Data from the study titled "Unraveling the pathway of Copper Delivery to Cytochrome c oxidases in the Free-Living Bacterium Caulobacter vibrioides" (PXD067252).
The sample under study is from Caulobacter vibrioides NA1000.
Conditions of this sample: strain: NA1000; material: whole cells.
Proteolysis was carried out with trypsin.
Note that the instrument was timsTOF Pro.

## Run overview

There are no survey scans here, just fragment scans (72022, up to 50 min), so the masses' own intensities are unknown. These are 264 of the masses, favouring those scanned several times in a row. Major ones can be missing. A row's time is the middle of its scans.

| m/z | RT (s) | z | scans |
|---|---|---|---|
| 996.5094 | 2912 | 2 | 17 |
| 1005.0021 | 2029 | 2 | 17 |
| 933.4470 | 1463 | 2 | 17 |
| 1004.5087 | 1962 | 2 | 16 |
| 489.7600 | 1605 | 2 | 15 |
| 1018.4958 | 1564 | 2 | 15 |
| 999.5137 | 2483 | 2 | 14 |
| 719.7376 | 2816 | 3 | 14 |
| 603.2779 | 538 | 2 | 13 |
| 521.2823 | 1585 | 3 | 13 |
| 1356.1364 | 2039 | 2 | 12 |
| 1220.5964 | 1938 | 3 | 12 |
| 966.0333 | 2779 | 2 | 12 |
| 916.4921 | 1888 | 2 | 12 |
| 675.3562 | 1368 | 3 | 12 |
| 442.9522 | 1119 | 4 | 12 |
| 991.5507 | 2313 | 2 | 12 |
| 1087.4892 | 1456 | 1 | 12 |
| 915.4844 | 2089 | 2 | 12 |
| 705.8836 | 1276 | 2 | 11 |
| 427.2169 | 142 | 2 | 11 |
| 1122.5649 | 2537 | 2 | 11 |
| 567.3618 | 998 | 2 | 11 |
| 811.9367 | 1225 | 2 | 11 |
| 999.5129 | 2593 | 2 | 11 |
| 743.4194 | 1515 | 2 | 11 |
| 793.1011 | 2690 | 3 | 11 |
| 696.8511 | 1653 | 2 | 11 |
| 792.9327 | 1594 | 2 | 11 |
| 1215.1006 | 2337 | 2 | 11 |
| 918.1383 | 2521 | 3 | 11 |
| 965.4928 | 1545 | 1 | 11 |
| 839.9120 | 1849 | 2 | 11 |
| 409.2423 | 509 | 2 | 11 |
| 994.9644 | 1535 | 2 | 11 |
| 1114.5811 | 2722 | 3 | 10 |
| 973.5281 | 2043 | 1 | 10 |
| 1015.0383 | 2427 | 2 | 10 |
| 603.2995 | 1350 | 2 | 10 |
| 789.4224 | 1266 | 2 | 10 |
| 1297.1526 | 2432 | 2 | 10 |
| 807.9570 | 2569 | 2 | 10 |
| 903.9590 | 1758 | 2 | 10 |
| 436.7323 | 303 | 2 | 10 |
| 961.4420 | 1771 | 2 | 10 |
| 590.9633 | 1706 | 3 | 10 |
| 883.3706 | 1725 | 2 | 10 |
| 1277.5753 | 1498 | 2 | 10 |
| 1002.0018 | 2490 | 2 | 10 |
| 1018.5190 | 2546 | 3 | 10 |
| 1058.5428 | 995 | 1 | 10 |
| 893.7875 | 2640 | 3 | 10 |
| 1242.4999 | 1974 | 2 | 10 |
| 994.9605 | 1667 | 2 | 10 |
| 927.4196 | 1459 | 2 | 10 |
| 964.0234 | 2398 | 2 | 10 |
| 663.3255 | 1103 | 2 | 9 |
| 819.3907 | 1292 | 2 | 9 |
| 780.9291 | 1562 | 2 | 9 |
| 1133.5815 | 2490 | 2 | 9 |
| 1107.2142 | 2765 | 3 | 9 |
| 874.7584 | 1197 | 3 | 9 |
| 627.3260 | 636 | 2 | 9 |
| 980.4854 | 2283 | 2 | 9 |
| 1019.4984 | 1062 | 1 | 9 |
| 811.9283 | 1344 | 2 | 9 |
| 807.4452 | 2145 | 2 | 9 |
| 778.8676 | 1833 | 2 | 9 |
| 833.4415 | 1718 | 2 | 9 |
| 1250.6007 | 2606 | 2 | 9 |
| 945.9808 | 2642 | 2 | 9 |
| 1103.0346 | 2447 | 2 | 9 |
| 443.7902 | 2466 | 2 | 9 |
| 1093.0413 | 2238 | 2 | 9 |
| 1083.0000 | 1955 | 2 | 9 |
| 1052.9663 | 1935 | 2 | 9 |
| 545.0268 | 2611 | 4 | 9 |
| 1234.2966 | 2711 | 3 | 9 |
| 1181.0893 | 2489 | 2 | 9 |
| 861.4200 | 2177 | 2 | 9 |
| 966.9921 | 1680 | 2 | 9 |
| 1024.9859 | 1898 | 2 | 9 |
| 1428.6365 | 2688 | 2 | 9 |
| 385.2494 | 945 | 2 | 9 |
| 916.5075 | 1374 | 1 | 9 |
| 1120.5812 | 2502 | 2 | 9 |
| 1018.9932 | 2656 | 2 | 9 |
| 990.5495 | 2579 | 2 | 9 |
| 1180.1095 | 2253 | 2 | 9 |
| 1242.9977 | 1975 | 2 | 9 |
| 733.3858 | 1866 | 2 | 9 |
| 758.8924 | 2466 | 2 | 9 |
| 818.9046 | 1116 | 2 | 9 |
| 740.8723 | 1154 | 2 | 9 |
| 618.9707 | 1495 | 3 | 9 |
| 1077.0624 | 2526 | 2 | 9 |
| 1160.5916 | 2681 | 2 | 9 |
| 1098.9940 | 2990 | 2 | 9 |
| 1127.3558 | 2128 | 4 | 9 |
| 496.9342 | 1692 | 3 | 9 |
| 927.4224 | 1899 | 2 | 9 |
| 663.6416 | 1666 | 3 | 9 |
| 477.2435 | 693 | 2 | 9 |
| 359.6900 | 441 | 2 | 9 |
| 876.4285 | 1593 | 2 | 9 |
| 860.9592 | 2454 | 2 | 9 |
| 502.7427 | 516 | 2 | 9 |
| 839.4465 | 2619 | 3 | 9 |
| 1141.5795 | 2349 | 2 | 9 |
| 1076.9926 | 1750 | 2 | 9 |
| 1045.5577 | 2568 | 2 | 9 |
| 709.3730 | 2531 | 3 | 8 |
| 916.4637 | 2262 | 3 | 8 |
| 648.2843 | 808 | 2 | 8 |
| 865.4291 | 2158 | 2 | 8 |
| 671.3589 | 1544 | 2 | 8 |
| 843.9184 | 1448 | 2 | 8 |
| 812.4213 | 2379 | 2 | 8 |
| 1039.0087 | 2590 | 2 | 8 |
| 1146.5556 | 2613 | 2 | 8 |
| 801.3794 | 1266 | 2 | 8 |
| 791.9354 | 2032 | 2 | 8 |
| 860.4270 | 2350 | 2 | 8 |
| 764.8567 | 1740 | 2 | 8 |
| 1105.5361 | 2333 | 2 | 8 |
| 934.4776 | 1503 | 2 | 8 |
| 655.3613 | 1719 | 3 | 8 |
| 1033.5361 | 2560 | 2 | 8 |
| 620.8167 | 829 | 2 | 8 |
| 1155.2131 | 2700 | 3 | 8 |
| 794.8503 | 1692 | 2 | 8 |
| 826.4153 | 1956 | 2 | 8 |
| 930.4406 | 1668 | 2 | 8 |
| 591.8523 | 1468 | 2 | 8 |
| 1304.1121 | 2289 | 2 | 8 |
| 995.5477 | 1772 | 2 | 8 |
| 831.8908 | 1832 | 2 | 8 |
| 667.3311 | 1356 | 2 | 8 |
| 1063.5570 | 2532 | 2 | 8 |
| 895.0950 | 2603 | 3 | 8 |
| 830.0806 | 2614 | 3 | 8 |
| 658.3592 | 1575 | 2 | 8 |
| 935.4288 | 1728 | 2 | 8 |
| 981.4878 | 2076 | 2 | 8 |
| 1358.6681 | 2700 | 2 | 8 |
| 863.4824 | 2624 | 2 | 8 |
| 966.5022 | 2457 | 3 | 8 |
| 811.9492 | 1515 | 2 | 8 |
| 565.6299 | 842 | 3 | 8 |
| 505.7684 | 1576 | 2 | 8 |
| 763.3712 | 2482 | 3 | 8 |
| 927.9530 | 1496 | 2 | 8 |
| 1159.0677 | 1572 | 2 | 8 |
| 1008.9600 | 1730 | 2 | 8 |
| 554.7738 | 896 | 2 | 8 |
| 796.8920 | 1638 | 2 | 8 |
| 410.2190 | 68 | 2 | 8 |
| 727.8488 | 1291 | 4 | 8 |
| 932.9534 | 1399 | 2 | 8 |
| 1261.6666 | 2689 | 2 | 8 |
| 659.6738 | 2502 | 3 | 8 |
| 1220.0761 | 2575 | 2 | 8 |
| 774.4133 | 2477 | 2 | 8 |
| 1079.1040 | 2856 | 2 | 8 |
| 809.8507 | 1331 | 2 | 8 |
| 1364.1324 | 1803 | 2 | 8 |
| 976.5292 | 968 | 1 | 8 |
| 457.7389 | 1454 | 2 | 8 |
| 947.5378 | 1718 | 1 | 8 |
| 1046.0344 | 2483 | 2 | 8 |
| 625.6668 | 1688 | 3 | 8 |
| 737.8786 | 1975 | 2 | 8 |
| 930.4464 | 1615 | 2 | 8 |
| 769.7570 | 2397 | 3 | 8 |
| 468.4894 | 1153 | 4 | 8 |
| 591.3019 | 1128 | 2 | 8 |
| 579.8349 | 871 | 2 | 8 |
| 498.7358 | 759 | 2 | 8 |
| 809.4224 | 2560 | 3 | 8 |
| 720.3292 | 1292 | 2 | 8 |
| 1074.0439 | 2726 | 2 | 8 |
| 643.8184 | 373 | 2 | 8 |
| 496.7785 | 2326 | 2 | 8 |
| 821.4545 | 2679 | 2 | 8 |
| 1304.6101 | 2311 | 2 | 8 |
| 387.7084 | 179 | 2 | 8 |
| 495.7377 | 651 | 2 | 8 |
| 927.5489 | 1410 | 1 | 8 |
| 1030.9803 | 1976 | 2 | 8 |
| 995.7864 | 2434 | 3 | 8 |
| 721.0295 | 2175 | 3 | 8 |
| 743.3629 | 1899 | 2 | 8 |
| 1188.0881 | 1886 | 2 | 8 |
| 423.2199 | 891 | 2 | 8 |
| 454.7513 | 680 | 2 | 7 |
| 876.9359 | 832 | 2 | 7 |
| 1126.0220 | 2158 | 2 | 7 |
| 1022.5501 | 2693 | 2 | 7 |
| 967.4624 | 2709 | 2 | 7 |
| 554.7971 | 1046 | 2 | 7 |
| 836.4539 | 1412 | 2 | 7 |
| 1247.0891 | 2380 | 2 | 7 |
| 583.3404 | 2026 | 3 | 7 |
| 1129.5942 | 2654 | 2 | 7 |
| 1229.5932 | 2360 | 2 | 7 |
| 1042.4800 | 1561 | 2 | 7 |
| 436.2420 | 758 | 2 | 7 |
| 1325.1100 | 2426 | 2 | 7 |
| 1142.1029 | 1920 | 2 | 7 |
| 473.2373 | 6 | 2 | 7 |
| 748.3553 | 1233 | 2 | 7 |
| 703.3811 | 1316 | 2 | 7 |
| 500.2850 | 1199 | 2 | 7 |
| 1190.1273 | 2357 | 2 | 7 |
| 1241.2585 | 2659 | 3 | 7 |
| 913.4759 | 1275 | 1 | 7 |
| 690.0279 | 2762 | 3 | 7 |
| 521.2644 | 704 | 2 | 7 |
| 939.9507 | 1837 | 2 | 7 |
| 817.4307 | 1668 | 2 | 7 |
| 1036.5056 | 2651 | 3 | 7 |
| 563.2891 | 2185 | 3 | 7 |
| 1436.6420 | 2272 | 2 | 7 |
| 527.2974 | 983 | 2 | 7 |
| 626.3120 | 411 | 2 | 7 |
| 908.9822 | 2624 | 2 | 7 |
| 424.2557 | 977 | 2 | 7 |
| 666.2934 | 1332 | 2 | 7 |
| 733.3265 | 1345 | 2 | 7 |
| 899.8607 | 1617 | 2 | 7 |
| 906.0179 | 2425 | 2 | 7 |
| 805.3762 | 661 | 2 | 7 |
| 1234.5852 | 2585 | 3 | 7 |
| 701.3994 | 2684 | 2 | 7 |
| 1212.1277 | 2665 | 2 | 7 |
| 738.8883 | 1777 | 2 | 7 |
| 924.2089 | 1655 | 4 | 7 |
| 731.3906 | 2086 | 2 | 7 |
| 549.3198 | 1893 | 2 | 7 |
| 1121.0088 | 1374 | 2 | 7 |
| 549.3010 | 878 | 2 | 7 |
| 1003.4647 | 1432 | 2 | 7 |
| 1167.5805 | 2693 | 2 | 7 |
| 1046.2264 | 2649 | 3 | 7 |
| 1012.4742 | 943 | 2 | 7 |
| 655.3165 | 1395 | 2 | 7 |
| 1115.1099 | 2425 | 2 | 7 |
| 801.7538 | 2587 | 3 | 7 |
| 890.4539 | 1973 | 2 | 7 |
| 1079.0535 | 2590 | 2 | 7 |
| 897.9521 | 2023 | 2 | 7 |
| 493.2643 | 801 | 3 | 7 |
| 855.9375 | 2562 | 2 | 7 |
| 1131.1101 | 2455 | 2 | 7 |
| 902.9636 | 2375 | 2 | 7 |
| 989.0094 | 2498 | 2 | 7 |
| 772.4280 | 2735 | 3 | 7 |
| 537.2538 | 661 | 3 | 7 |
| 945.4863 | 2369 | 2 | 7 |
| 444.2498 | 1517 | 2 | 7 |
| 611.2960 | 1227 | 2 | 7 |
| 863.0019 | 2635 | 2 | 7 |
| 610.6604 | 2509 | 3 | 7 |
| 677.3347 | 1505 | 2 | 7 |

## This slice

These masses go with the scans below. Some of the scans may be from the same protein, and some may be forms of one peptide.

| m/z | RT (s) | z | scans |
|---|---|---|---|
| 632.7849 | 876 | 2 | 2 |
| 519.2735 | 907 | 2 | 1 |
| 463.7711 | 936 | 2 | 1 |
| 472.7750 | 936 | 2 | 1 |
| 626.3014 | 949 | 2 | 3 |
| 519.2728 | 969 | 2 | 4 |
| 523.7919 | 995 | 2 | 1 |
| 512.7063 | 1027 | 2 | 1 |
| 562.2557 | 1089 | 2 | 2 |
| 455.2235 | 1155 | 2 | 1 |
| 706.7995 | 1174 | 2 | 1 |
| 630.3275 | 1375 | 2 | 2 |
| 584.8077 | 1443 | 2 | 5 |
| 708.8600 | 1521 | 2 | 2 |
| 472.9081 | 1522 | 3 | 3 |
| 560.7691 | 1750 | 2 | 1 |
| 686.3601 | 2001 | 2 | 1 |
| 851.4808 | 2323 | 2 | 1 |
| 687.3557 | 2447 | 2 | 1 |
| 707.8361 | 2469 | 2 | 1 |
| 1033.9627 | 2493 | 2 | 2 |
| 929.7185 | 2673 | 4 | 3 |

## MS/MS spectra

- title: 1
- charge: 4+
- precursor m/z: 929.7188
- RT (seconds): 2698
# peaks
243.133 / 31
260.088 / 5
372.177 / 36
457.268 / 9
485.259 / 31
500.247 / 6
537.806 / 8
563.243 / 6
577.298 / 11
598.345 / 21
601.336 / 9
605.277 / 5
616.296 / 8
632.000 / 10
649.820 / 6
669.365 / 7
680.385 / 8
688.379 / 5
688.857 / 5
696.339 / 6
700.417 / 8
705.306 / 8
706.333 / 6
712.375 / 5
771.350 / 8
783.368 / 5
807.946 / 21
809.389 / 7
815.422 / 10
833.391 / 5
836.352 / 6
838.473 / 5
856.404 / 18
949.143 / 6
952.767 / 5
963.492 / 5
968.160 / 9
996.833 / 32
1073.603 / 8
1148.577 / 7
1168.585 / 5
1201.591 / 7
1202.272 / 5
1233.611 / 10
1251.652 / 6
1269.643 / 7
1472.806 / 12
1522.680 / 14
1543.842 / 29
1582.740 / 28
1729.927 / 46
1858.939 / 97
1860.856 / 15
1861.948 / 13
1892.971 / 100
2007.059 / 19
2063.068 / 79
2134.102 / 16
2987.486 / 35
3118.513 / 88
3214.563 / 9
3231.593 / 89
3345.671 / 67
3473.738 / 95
Likeliest peptide: IEEILMSGGHLAEDSAGLYDAANVSVVHHVNQALR
Probability: 0.99
Protein: Protein translocase subunit SecA (secA, B8H392)
Ion assignments:
* 1892.971 = y17
* 3473.738 = y33
* 3231.593 = y31
* 3118.513 = y30
* 2063.068 = y19
* 1729.927 = y16
* 372.177 = b3
* 2987.486 = y29
* 243.133 = b2
* 485.259 = b4
* 1543.842 = y14
* 1582.740 = b15
* 598.345 = b5
* 807.946 = y15^2+
* 2134.102 = y20
* 1472.806 = y13
* 577.298 = y16^3+
* 1233.611 = b12-H2O
* 457.268 = a4
* 3214.563 = y31-NH3
* 601.336 = y5
* 700.417 = y6
* 1073.603 = y9
* 1201.591 = y34^3+
* 669.365 = y18^3+
* 1251.652 = b12
* 1168.585 = y22^2+

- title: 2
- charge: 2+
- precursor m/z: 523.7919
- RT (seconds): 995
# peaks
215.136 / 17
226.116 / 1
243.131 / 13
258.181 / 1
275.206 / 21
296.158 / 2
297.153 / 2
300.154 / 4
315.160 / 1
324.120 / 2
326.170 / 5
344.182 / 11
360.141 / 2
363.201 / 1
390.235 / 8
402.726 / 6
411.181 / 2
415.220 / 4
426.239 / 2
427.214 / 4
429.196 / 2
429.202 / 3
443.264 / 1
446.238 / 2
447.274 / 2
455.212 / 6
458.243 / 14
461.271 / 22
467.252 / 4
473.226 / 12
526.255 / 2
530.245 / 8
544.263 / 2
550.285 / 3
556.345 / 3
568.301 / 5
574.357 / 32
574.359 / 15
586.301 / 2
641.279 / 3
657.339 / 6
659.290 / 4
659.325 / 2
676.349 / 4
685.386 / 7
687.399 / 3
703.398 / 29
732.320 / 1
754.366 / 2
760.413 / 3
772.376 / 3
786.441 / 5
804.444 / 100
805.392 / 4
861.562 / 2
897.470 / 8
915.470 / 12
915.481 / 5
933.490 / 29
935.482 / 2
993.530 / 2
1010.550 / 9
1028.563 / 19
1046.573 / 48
Likeliest peptide: LETEIADKK
Probability: 0.99
Protein: Protein translocase subunit SecA (secA, B8H392)
Ion assignments:
* 804.444 = y7
* 1046.573 = precursor
* 574.357 = y5
* 933.490 = y8
* 703.398 = y6
* 461.271 = y4
* 275.206 = y2
* 215.136 = a2
* 458.243 = y8-H2O^2+
* 243.131 = b2
* 473.226 = b4
* 344.182 = b3
* 390.235 = y3
* 685.386 = y6-H2O
* 402.726 = y7^2+
* 657.339 = b6
* 455.212 = b4-H2O
* 915.481 = y8-H2O
* 326.170 = b3-H2O
* 786.441 = y7-H2O
* 568.301 = b5-H2O
* 467.252 = y8^2+
* 300.154 = int IAD
* 415.220 = int TEIA
* 556.345 = y5-H2O
* 772.376 = b7
* 754.366 = b7-H2O
* 586.301 = b5
* 360.141 = int ETE
* 429.196 = int EIAD
* 258.181 = y2-NH3
* 443.264 = y4-H2O

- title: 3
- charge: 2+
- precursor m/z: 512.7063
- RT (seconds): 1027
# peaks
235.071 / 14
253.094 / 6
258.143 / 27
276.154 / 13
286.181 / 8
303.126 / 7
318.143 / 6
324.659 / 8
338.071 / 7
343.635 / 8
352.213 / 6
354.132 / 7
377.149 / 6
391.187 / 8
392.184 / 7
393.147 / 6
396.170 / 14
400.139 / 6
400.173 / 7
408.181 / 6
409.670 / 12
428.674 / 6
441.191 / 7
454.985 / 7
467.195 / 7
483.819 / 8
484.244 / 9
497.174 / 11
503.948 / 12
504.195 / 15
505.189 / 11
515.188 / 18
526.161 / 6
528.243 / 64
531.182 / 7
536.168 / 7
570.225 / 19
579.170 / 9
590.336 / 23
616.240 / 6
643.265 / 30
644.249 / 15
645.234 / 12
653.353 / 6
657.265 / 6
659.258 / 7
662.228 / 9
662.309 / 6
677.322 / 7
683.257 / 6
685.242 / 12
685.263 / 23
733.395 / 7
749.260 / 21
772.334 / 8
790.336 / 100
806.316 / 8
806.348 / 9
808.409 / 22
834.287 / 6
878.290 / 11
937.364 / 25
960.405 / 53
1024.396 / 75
Likeliest peptide: SM[Oxidation]FDHDEK
Probability: 0.99
Protein: Protein translocase subunit SecA (secA, B8H392)
Ion assignments:
* 790.336 = y6
* 1024.396 = precursor
* 528.243 = y4
* 643.265 = y5
* 258.143 = y2-H2O
* 937.364 = y7
* 749.260 = b6
* 570.225 = b5-CH4SO
* 515.188 = int FDHD
* 504.195 = precursor-NH3^2+
* 235.071 = b2
* 276.154 = y2
* 497.174 = b4
* 878.290 = b7
* 772.334 = y6-H2O
* 391.187 = y3
* 318.143 = b3-CH4SO

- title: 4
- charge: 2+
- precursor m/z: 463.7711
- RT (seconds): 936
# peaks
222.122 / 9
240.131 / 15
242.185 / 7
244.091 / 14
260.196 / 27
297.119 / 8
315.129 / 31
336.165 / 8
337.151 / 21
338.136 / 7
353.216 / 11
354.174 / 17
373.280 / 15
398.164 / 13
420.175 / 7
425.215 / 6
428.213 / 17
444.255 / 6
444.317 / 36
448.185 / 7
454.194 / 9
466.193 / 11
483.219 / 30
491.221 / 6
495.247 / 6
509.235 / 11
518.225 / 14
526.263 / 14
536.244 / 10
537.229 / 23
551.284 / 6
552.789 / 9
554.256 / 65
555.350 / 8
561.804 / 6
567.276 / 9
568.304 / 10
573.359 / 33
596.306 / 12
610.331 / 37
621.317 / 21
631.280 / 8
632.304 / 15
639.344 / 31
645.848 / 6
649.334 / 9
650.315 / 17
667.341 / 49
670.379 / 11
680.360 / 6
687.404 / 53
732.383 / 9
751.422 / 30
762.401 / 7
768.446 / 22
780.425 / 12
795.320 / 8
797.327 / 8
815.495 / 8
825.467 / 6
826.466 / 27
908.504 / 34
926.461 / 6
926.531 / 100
Likeliest peptide: [Glu->pyro-Glu]-EKNEAILK
Probability: 0.90
Protein: Protein translocase subunit SecA (secA, B8H392)
Ion assignments:
* 926.531 = precursor
* 554.256 = b5
* 687.404 = y6
* 667.341 = b6
* 444.317 = y4
* 573.359 = y5
* 315.129 = int NEA
* 639.344 = a6
* 483.219 = b4
* 260.196 = y2
* 537.229 = b5-NH3
* 337.151 = b3-NH3
* 354.174 = b3
* 428.213 = int NEAI
* 650.315 = b6-NH3
* 373.280 = y3
* 240.131 = b2
* 244.091 = int NE
* 526.263 = a5
* 780.425 = b7
* 466.193 = b4-NH3
* 670.379 = y6-NH3
* 536.244 = b5-H2O
* 222.122 = b2-H2O
* 649.334 = b6-H2O
* 555.350 = y5-H2O
* 815.495 = y7
* 297.119 = int NEA-H2O
* 336.165 = b3-H2O
* 242.185 = y2-H2O

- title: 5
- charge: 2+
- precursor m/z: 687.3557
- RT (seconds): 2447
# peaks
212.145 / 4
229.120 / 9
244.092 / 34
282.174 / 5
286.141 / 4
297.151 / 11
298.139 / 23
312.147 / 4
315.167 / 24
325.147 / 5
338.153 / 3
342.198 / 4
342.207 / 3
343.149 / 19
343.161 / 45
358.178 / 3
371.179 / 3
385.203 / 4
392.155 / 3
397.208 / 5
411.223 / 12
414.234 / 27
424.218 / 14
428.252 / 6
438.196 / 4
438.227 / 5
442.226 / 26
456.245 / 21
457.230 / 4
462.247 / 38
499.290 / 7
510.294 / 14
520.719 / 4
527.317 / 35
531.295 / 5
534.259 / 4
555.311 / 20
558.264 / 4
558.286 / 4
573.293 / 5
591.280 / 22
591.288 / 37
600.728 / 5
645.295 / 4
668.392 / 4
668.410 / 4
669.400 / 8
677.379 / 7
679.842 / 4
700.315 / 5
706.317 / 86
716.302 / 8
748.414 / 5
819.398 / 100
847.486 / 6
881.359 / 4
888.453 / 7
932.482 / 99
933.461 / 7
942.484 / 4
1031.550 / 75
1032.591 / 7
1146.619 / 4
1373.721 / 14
Likeliest peptide: GGEVVLIDEFT[Dehydrated]GR
Probability: 0.85
Protein: Protein translocase subunit SecA (secA, B8H392)
Ion assignments:
* 819.398 = y7
* 932.482 = y8
* 706.317 = y6
* 1031.550 = y9
* 343.161 = b4
* 462.247 = y4
* 591.288 = y5
* 527.317 = a6
* 244.092 = b3
* 414.234 = a5
* 442.226 = b5
* 315.167 = a4
* 555.311 = b6
* 424.218 = b5-H2O
* 229.120 = int EV
* 325.147 = b4-H2O
* 668.392 = b7
* 286.141 = int GEV

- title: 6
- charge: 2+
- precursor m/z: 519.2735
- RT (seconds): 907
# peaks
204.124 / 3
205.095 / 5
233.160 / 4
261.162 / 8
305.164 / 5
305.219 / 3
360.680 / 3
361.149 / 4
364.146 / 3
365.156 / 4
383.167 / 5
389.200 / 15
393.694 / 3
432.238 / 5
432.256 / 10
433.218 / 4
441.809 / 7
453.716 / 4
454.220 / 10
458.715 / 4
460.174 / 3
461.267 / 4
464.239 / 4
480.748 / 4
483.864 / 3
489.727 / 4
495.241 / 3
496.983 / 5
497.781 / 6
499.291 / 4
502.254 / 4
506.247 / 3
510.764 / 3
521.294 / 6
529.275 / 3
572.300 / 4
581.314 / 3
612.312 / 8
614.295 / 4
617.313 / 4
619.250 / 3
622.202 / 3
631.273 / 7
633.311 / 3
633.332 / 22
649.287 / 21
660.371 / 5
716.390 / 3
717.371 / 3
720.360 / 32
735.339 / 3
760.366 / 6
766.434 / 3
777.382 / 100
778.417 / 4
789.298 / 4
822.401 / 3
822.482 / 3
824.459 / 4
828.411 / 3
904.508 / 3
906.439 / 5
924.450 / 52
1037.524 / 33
Likeliest peptide: LFGSSNERK
Probability: 0.99
Protein: Protein translocase subunit SecA (secA, B8H392)
Ion assignments:
* 777.382 = y7
* 924.450 = y8
* 720.360 = y6
* 633.332 = y5
* 389.200 = y7^2+
* 454.220 = y8-NH3^2+
* 432.256 = y3
* 261.162 = b2
* 760.366 = y7-NH3
* 906.439 = y8-H2O
* 205.095 = int FG
* 510.764 = precursor-NH3^2+
* 360.680 = y6^2+
* 529.275 = y4-NH3
* 735.339 = b7

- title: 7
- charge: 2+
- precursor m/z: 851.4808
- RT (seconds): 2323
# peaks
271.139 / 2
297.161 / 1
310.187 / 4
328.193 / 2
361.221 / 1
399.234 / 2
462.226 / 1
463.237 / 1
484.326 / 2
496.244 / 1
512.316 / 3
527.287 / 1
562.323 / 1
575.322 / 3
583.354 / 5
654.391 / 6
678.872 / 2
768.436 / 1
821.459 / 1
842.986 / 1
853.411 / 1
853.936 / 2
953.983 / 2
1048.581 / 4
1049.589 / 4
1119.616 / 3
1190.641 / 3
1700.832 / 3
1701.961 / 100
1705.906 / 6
Likeliest peptide: KAQALAAGGLFVLGTER
Probability: 0.99
Protein: Protein translocase subunit SecA (secA, B8H392)
Ion assignments:
* 1701.961 = precursor
* 654.391 = b7
* 583.354 = b6
* 1049.589 = y10 13C
* 310.187 = b3-H2O
* 1048.581 = y10
* 1190.641 = y12
* 512.316 = b5
* 1119.616 = y11
* 575.322 = y5
* 271.139 = int AQA
* 328.193 = b3
* 399.234 = b4
* 678.872 = y14-H2O^2+
* 484.326 = a5
* 768.436 = b9
* 462.226 = y4
* 842.986 = precursor-NH3^2+
* 821.459 = y7

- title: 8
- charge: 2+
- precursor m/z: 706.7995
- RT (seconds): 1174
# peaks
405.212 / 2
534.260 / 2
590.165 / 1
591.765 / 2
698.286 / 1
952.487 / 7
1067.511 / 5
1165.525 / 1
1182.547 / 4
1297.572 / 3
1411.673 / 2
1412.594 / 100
Likeliest peptide: DDDDEVYRTER
Probability: 0.99
Protein: Protein translocase subunit SecA (secA, B8H392)
Ion assignments:
* 1412.594 = precursor
* 952.487 = y7
* 1067.511 = y8
* 1182.547 = y9
* 1297.572 = y10
* 591.765 = y9^2+
* 405.212 = y3
* 534.260 = y8^2+
* 698.286 = precursor-NH3^2+
* 1165.525 = y9-NH3
* 590.165 = b5

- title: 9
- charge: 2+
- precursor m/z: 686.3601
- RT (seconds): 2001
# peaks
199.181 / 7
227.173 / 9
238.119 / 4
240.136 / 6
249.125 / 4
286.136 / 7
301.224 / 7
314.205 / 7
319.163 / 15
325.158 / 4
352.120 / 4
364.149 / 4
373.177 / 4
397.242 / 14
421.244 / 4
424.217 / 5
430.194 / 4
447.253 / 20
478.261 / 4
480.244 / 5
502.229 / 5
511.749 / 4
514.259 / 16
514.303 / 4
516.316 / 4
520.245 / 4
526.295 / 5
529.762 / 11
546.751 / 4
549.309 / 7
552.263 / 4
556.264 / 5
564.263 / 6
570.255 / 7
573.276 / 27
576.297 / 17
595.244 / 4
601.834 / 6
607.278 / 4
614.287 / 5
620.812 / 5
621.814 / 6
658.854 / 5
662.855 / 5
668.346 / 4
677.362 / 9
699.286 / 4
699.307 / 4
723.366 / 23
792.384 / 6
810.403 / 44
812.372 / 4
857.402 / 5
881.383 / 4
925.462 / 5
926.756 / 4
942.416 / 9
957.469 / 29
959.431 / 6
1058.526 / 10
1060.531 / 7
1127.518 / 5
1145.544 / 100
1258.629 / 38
Likeliest peptide: LLSTFSFEKDGK
Probability: 0.99
Protein: Protein translocase subunit SecA (secA, B8H392)
Ion assignments:
* 1145.544 = y10
* 810.403 = y7
* 1258.629 = y11
* 957.469 = y8
* 573.276 = y10^2+
* 723.366 = y6
* 447.253 = y4
* 576.297 = y5
* 319.163 = y3
* 397.242 = b4-H2O
* 529.762 = y9^2+
* 1058.526 = y9
* 227.173 = b2
* 677.362 = precursor-H2O^2+
* 314.205 = b3
* 199.181 = a2
* 792.384 = y7-H2O
* 564.263 = y10-H2O^2+
* 620.812 = y11-H2O^2+
* 925.462 = b8
* 1127.518 = y10-H2O
* 364.149 = int SFE
* 249.125 = int TF
* 430.194 = int EKDG

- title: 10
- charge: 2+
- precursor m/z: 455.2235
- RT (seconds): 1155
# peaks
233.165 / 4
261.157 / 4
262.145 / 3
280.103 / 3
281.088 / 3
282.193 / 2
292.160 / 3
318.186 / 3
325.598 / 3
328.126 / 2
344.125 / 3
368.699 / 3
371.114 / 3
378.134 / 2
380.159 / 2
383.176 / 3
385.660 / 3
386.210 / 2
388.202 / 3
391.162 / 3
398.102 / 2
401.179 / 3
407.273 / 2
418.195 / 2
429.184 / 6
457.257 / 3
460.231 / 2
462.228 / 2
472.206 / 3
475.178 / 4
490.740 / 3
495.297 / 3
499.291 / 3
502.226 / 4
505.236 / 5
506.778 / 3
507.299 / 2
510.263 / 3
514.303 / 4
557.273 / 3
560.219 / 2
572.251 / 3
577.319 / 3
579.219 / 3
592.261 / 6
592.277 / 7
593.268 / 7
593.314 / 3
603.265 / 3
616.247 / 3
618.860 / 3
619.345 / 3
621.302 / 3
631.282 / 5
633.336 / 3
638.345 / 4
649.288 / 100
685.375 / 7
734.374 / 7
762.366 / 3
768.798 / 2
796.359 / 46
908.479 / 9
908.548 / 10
Compared with scan 6, this peptide measures about 128.10 Da lighter. The peaks in common include scan 6's b2. Moved by the same mass: scan 6's y5 to 505.236 (y4 here), y6 to 592.261 (y5 here), y7 to 649.288 (y6 here), y8 to 796.359 (y7 here).
Likeliest peptide: LFGSSNER
Probability: 0.98
Protein: Protein translocase subunit SecA (secA, B8H392)
Ion assignments:
* 649.288 = y6
* 796.359 = y7
* 592.261 = y5
* 631.282 = y6-H2O
* 505.236 = y4
* 261.157 = b2
* 233.165 = a2
* 318.186 = b3
* 401.179 = y3-NH3

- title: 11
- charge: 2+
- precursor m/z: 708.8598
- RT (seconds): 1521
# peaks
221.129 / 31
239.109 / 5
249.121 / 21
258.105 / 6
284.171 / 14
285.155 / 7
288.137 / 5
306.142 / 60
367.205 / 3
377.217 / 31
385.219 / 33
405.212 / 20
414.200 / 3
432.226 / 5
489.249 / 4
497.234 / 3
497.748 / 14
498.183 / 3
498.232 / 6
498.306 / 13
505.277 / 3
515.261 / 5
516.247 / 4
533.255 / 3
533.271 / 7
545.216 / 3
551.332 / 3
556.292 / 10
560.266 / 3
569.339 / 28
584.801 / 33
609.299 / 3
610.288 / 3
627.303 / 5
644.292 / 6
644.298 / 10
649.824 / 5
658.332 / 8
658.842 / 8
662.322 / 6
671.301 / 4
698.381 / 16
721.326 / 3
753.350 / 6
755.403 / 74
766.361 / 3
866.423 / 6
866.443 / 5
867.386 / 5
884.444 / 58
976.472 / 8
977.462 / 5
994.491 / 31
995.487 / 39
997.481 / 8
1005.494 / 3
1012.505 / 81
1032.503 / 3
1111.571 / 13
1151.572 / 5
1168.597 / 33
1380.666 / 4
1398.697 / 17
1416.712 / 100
Likeliest peptide: TFGVQEGEAITHK
Probability: 0.99
Protein: Protein translocase subunit SecA (secA, B8H392)
Ion assignments:
* 1416.712 = precursor
* 1012.505 = y9
* 755.403 = y7
* 306.142 = b3
* 884.444 = y8
* 995.487 = y9-NH3
* 385.219 = y3
* 584.801 = y11^2+
* 1168.597 = y11
* 994.491 = y9-H2O
* 377.217 = a4
* 221.129 = a2
* 569.339 = y5
* 249.121 = b2
* 405.212 = b4
* 698.381 = y6
* 284.171 = y2
* 497.748 = y9-H2O^2+
* 498.306 = y4
* 1111.571 = y10
* 644.298 = b6-H2O
* 556.292 = y10^2+
* 658.332 = y12^2+
* 285.155 = int GVQ
* 533.271 = b5
* 662.322 = b6
* 649.824 = y12-NH3^2+
* 866.443 = y8-H2O
* 515.261 = b5-H2O
* 432.226 = int FGVQ
* 288.137 = b3-H2O
* 1151.572 = y11-NH3
* 516.247 = b5-NH3
* 505.277 = a5
* 414.200 = int GVQE
* 551.332 = y5-H2O
* 1032.503 = b10
* 367.205 = y3-H2O

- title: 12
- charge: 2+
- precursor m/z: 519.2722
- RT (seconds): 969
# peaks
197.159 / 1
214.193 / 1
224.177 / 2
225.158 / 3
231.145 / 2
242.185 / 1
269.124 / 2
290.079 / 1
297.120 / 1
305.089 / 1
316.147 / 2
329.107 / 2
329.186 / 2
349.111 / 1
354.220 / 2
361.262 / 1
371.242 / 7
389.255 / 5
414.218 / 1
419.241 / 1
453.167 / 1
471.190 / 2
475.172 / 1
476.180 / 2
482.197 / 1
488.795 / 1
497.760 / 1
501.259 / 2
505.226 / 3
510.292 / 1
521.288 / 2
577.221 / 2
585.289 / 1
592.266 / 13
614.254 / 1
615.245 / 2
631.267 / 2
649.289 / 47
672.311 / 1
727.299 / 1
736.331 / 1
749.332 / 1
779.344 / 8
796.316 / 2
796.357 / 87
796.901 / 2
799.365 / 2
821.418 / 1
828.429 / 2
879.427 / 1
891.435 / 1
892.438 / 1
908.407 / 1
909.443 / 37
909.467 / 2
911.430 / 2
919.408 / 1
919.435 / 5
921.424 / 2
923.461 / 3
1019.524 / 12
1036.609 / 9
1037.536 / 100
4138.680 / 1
Compared with scan 10, this peptide measures about 128.10 Da heavier. Shared peaks include that scan's y5, y6 and y7. Moved by the same mass: that scan's b2 to 389.255 (b3 here).
Likeliest peptide: KLFGSSNER
Probability: 0.99
Protein: Protein translocase subunit SecA (secA, B8H392)
Ion assignments:
* 1037.536 = precursor
* 796.357 = y7
* 649.289 = y6
* 909.443 = y8
* 592.266 = y5
* 371.242 = b3-H2O
* 389.255 = b3
* 225.158 = b2-NH3
* 316.147 = y6-H2O^2+
* 224.177 = b2-H2O
* 361.262 = a3
* 242.185 = b2
* 214.193 = a2
* 892.438 = y8-H2O 13C
* 891.435 = y8-H2O

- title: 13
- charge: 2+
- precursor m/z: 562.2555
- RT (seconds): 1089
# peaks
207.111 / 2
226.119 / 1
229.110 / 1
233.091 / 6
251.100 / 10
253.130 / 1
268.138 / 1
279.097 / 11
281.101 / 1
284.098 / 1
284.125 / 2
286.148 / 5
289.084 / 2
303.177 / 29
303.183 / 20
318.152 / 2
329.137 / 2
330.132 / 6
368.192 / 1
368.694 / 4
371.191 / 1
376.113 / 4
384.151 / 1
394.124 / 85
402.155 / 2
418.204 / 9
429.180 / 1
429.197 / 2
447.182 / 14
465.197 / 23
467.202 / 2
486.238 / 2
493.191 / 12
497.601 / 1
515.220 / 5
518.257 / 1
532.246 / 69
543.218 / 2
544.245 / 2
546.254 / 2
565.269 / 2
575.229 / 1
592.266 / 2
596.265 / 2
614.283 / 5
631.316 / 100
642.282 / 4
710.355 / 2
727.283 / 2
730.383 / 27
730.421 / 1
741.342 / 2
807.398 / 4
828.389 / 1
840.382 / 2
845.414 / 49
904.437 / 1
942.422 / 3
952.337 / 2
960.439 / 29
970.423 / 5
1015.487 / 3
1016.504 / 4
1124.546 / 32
Likeliest peptide: YDDVVNDQR
Probability: 0.99
Protein: Protein translocase subunit SecA (secA, B8H392)
Ion assignments:
* 631.316 = y5
* 394.124 = b3
* 532.246 = y4
* 845.414 = y7
* 960.439 = y8
* 303.177 = y2
* 730.383 = y6
* 465.197 = a4
* 493.191 = b4
* 279.097 = b2
* 251.100 = a2
* 418.204 = y3
* 330.132 = int DDV
* 515.220 = y4-NH3
* 286.148 = y2-NH3
* 614.283 = y5-NH3
* 376.113 = b3-H2O
* 942.422 = y8-H2O
* 429.197 = int DDVV
* 828.389 = y7-NH3

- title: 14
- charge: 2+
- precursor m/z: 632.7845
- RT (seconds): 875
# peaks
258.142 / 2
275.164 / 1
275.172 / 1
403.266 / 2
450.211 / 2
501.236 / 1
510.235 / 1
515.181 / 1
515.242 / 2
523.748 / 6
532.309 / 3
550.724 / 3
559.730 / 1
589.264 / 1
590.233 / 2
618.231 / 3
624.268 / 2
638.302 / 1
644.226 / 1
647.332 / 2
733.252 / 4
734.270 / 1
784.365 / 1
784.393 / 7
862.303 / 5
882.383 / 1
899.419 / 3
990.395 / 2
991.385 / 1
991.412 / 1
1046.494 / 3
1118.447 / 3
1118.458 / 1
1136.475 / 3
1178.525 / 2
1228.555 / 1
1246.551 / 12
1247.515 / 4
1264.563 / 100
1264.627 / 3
Likeliest peptide: SMFDHDEKQK
Probability: 0.99
Protein: Protein translocase subunit SecA (secA, B8H392)
Ion assignments:
* 1264.563 = precursor
* 784.393 = y6
* 523.748 = y8^2+
* 862.303 = b7
* 733.252 = b6
* 1046.494 = y8
* 899.419 = y7
* 532.309 = y4
* 550.724 = b9-H2O^2+
* 618.231 = b5
* 590.233 = a5
* 403.266 = y3
* 515.242 = y8-NH3^2+
* 647.332 = y5
* 990.395 = b8
* 624.268 = precursor-NH3^2+
* 258.142 = y2-NH3
* 450.211 = y7^2+
* 559.730 = b9^2+
* 275.172 = y2
* 882.383 = y7-NH3
* 589.264 = y9^2+
* 1118.458 = b9

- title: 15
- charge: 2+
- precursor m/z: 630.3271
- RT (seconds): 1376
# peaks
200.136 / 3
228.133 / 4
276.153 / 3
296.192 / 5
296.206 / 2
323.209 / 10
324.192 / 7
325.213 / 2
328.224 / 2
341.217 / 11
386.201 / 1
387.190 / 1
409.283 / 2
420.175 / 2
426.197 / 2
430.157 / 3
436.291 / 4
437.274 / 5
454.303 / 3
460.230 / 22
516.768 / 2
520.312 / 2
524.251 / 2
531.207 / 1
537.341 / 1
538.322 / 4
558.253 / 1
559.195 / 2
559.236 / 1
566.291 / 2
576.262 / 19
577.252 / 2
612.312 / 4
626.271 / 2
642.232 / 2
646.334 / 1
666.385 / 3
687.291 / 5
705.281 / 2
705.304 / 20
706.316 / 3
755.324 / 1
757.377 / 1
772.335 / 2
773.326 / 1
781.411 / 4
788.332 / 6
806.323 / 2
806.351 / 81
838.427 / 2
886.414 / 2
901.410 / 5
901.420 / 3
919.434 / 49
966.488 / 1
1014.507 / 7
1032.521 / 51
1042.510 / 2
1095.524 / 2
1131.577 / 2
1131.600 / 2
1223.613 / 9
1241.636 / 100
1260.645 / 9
Likeliest peptide: QVILTEDGQEK
Probability: 0.99
Protein: Protein translocase subunit SecA (secA, B8H392)
Ion assignments:
* 806.351 = y7
* 1032.521 = y9
* 919.434 = y8
* 460.230 = y8^2+
* 705.304 = y6
* 576.262 = y5
* 341.217 = b3
* 323.209 = b3-H2O
* 1014.507 = y9-H2O
* 324.192 = b3-NH3
* 788.332 = y7-H2O
* 437.274 = b4-NH3
* 687.291 = y6-H2O
* 538.322 = b5-NH3
* 436.291 = b4-H2O
* 228.133 = b2
* 781.411 = b7-H2O
* 666.385 = b6-H2O
* 276.153 = y2
* 901.420 = y8-H2O
* 454.303 = b4
* 430.157 = int EDGQ
* 200.136 = a2
* 1131.600 = y10
* 516.768 = y9^2+
* 838.427 = b8-H2O
* 1095.524 = b10-H2O
* 328.224 = int ILT
* 566.291 = y10^2+
* 387.190 = y3-NH3
* 558.253 = y5-H2O
* 966.488 = b9-H2O
* 559.236 = y5-NH3
* 386.201 = y3-H2O
* 537.341 = b5-H2O

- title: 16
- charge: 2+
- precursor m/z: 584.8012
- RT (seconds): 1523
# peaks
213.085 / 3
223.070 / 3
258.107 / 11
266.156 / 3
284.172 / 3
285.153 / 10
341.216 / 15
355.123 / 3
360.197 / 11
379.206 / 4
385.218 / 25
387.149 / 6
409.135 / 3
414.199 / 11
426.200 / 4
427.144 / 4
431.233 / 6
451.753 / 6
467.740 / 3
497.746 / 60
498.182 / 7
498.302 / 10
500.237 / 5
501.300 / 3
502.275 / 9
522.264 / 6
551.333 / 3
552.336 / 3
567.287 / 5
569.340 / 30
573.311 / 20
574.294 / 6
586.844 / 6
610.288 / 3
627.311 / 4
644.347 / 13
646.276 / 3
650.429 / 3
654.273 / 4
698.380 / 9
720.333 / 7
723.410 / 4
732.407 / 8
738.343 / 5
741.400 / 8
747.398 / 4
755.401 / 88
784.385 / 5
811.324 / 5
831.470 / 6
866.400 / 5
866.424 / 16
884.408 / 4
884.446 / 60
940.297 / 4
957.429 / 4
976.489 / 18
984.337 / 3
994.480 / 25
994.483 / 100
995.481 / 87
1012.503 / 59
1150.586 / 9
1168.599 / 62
Compared with scan 11, the neutral mass is about 248.12 Da lighter. Shared peaks include that scan's y2, y3, y4, y5, y6, y7, y8 and y9. Shifted by that mass: that scan's b5 to 285.153 (b3 here), b6 to 414.199 (b4 here), b10 to 784.385 (b8 here).
Likeliest peptide: GVQEGEAITHK
Probability: 0.99
Protein: Protein translocase subunit SecA (secA, B8H392)
Ion assignments:
* 994.483 = y9-H2O
* 755.401 = y7
* 995.481 = y9-NH3
* 1168.599 = precursor
* 884.446 = y8
* 497.746 = y9-H2O^2+
* 1012.503 = y9
* 569.340 = y5
* 385.218 = y3
* 258.107 = int QE
* 414.199 = b4
* 285.153 = b3
* 498.302 = y4
* 698.380 = y6
* 387.149 = int EGEA
* 784.385 = b8
* 654.273 = b7-NH3
* 284.172 = y2
* 551.333 = y5-H2O

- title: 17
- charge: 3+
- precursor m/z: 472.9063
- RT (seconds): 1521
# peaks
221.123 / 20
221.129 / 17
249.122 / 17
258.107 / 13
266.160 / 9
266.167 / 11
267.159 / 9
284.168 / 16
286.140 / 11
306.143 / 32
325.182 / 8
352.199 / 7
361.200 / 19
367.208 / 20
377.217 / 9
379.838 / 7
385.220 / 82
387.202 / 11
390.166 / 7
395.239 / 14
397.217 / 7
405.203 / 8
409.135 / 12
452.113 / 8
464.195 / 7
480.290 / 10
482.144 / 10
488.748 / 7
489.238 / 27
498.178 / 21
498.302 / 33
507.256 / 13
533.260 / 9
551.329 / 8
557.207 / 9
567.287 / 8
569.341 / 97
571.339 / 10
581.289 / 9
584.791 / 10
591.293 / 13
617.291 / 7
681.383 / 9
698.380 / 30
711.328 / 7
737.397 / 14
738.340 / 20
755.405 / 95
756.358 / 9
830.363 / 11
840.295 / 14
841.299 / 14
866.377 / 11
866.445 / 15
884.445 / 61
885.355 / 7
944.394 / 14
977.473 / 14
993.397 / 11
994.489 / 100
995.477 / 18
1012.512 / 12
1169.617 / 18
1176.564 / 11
Same neutral mass as scan 11, in a different charge state and at about the same time. Recurring here: scan 11's y3, y4, y5, y6, y7, y8, y9 and y11^2+.
Likeliest peptide: TFGVQEGEAITHK
Probability: 0.99
Protein: Protein translocase subunit SecA (secA, B8H392)
Ion assignments:
* 994.489 = y9-H2O
* 569.341 = y5
* 755.405 = y7
* 385.220 = y3
* 884.445 = y8
* 498.302 = y4
* 306.143 = b3
* 698.380 = y6
* 367.208 = y3-H2O
* 995.477 = y9-NH3
* 221.129 = a2
* 249.122 = b2
* 284.168 = y2
* 866.445 = y8-H2O
* 737.397 = y7-H2O
* 258.107 = int QE
* 1012.512 = y9
* 387.202 = b4-H2O
* 830.363 = b8-H2O
* 584.791 = y11^2+
* 480.290 = y4-H2O
* 266.160 = y2-H2O
* 551.329 = y5-H2O
* 352.199 = int ITH

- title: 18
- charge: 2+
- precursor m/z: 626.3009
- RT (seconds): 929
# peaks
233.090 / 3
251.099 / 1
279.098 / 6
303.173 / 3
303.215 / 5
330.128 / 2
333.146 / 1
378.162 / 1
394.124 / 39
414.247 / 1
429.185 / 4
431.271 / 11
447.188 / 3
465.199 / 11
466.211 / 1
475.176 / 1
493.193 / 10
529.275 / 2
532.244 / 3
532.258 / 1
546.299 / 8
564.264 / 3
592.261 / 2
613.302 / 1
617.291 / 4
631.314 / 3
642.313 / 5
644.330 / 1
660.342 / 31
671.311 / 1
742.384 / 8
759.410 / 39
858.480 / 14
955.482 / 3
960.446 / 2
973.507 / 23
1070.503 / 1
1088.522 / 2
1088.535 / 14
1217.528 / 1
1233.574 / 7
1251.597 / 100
Relative to scan 13, the neutral mass is about 128.09 Da heavier. The peaks in common include scan 13's b2, b3 and b4. Moved by the same mass: that scan's y2 to 431.271 (y3 here), y3 to 546.299 (y4 here), y4 to 660.342 (y5 here), y5 to 759.410 (y6 here), y6 to 858.480 (y7 here).
Likeliest peptide: YDDVVNDQRK
Probability: 0.99
Protein: Protein translocase subunit SecA (secA, B8H392)
Ion assignments:
* 1251.597 = precursor
* 394.124 = b3
* 759.410 = y6
* 660.342 = y5
* 973.507 = y8
* 1088.535 = y9
* 858.480 = y7
* 431.271 = y3
* 465.199 = a4
* 493.193 = b4
* 742.384 = y6-NH3
* 546.299 = y4
* 279.098 = b2
* 303.215 = y2
* 617.291 = precursor-H2O^2+
* 564.264 = a5
* 330.128 = int DDV
* 592.261 = b5
* 529.275 = y4-NH3
* 414.247 = y3-NH3

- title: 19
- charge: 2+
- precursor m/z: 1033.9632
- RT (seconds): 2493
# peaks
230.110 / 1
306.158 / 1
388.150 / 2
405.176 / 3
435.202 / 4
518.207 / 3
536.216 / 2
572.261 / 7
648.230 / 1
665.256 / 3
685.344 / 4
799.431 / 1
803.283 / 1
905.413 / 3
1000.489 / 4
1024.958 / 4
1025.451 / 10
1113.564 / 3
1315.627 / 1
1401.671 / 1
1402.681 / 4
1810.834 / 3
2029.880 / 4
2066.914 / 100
Likeliest peptide: QEFMESSDLSDIIHEMR
Probability: 0.99
Protein: Protein translocase subunit SecA (secA, B8H392)
Ion assignments:
* 2066.914 = precursor
* 1025.451 = precursor-NH3^2+
* 572.261 = y4
* 1000.489 = y8
* 1024.958 = precursor-H2O^2+
* 1402.681 = y12
* 685.344 = y5
* 435.202 = y3
* 905.413 = y15^2+
* 405.176 = b3
* 665.256 = b5
* 518.207 = b4-H2O
* 1113.564 = y9
* 388.150 = b3-NH3
* 536.216 = b4
* 230.110 = a2
* 648.230 = b5-NH3
* 1315.627 = y11
* 306.158 = y2

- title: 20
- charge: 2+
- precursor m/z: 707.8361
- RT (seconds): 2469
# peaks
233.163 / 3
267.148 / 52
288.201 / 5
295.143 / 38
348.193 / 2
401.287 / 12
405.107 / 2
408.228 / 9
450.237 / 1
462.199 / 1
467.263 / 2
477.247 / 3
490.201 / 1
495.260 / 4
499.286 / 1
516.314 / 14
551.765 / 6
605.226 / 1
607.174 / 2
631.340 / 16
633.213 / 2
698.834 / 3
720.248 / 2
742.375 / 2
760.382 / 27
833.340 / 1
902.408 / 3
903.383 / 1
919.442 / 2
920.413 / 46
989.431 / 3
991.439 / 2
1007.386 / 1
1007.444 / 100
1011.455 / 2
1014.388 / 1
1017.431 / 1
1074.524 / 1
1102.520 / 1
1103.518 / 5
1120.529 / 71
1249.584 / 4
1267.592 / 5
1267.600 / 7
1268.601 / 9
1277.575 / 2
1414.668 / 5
Likeliest peptide: FFLSC[Carbamidomethyl]EDDLLR
Probability: 0.99
Protein: Protein translocase subunit SecA (secA, B8H392)
Ion assignments:
* 1007.444 = y8
* 1120.529 = y9
* 267.148 = a2
* 920.413 = y7
* 295.143 = b2
* 760.382 = y6
* 631.340 = y5
* 516.314 = y4
* 401.287 = y3
* 1268.601 = y10 13C
* 408.228 = b3
* 1267.600 = y10
* 551.765 = y9-H2O^2+
* 1414.668 = precursor
* 288.201 = y2
* 495.260 = b4
* 1249.584 = y10-H2O
* 989.431 = y8-H2O
* 698.834 = precursor-H2O^2+
* 477.247 = b4-H2O
* 902.408 = y7-H2O
* 742.375 = y6-H2O
* 348.193 = int FLS
* 467.263 = a4
* 405.107 = int C[Carbamidomethyl]ED
* 903.383 = y7-NH3
* 1102.520 = y9-H2O
* 499.286 = y4-NH3
* 1014.388 = b8

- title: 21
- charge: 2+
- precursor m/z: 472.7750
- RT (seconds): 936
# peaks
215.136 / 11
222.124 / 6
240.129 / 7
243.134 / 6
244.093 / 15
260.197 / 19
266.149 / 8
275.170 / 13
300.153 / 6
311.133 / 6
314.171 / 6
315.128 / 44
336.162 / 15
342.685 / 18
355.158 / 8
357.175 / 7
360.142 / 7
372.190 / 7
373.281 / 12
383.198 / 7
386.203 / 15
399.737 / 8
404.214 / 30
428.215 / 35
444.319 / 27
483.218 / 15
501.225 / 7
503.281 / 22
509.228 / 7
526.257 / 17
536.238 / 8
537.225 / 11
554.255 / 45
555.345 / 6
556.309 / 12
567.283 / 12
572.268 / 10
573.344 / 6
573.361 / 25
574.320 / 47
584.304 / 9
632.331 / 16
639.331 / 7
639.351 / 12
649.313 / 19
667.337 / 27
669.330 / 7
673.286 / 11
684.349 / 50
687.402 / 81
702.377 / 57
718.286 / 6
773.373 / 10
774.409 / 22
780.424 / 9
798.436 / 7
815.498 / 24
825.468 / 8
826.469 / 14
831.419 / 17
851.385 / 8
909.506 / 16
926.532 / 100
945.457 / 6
Against scan 4, this peptide measures about 18.01 Da heavier. Shared peaks include scan 4's y2, y3, y4, y5, y6 and y7. Moved by the same mass: scan 4's b3 to 372.190, b4 to 501.225, b5 to 572.268, b7 to 798.436.
Likeliest peptide: EKNEAILK
Probability: 0.99
Protein: Protein translocase subunit SecA (secA, B8H392)
Ion assignments:
* 687.402 = y6
* 554.255 = b5-H2O
* 315.128 = int NEA
* 428.215 = int NEAI
* 444.319 = y4
* 667.337 = b6-H2O
* 573.361 = y5
* 815.498 = y7
* 260.197 = y2
* 483.218 = b4-H2O
* 373.281 = y3
* 572.268 = b5
* 780.424 = b7-H2O
* 355.158 = b3-NH3
* 399.737 = y7-NH3^2+
* 798.436 = b7
* 372.190 = b3
* 501.225 = b4
* 555.345 = y5-H2O
* 314.171 = int EAI
Looks chimeric with: LEQAVEAGK/2 at m/z 472.76, with b2 243.134, y3 275.170, y4 404.214, y5 503.281, y6 574.320, y7 702.377, y8 831.419

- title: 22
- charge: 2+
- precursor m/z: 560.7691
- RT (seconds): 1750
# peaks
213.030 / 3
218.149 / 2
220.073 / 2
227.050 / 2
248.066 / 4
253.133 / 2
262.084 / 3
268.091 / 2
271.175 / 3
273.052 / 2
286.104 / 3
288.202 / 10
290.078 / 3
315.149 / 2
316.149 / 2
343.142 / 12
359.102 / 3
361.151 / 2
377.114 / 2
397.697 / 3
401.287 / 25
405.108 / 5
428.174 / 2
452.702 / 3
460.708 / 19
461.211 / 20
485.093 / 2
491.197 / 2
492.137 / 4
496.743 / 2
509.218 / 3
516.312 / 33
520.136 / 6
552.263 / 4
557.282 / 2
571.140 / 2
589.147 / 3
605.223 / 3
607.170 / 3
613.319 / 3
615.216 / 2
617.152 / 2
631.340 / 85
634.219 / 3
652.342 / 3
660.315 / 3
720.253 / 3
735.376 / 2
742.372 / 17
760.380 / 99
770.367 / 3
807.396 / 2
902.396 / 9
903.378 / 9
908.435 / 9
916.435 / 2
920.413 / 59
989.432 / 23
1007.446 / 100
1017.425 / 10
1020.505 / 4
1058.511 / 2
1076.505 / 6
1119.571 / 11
Compared with scan 20, the neutral mass is about 294.13 Da lighter. Recurring here: that scan's y2, y3, y4, y5, y6, y7 and y8. Moved by the same mass: scan 20's b8 to 720.253 (b6 here).
Likeliest peptide: LSC[Carbamidomethyl]EDDLLR
Probability: 0.99
Protein: Protein translocase subunit SecA (secA, B8H392)
Ion assignments:
* 1007.446 = y8
* 760.380 = y6
* 631.340 = y5
* 920.413 = y7
* 516.312 = y4
* 401.287 = y3
* 989.432 = y8-H2O
* 461.211 = y7^2+ 13C
* 460.708 = y7^2+
* 742.372 = y6-H2O
* 343.142 = b3-H2O
* 288.202 = y2
* 903.378 = y7-NH3
* 902.396 = y7-H2O
* 520.136 = int C[Carbamidomethyl]EDD
* 405.108 = int C[Carbamidomethyl]ED
* 552.263 = precursor-NH3^2+
* 492.137 = int SC[Carbamidomethyl]ED
* 720.253 = b6
* 290.078 = int C[Carbamidomethyl]E
* 613.319 = y5-H2O
* 262.084 = int C[Carbamidomethyl]E-CO
* 271.175 = y2-NH3
* 605.223 = b5
* 359.102 = int SC[Carbamidomethyl]E-H2O
* 361.151 = b3
* 377.114 = int SC[Carbamidomethyl]E

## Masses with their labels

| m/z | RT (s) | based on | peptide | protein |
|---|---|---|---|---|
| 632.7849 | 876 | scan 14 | SMFDHDEKQK | secA |
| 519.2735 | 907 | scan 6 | LFGSSNERK | secA |
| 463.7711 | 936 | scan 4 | [Glu->pyro-Glu]-EKNEAILK | secA |
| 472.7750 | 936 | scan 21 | EKNEAILK | secA |
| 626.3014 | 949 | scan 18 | YDDVVNDQRK | secA |
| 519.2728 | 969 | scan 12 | KLFGSSNER | secA |
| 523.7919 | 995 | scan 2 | LETEIADKK | secA |
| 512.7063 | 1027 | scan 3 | SM[Oxidation]FDHDEK | secA |
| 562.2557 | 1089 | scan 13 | YDDVVNDQR | secA |
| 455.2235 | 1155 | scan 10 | LFGSSNER | secA |
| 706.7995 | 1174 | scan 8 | DDDDEVYRTER | secA |
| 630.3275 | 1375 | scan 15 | QVILTEDGQEK | secA |
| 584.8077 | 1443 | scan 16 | GVQEGEAITHK | secA |
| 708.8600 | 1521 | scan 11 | TFGVQEGEAITHK | secA |
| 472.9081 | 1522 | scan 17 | TFGVQEGEAITHK | secA |
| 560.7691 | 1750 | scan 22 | LSC[Carbamidomethyl]EDDLLR | secA |
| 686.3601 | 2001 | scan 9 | LLSTFSFEKDGK | secA |
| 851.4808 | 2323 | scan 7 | KAQALAAGGLFVLGTER | secA |
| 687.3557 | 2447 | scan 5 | GGEVVLIDEFT[Dehydrated]GR | secA |
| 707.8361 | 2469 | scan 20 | FFLSC[Carbamidomethyl]EDDLLR | secA |
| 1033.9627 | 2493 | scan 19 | QEFMESSDLSDIIHEMR | secA |
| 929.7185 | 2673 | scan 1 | IEEILMSGGHLAEDSAGLYDAANVSVVHHVNQALR | secA |

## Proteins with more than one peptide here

- Scans 1, 2, 3, 4, 5, 6, 7, 8, 9, 10, 11, 12, 13, 14, 15, 16, 17, 18, 19, 20, 21 and 22: 20 peptides of Protein translocase subunit SecA (secA, B8H392). These scans cover residues 7-16, 250-305, 320-332, 412-430, 458-469, 549-573, 598-608, 621-633, 660-669 and 676-692 of its 923 residues.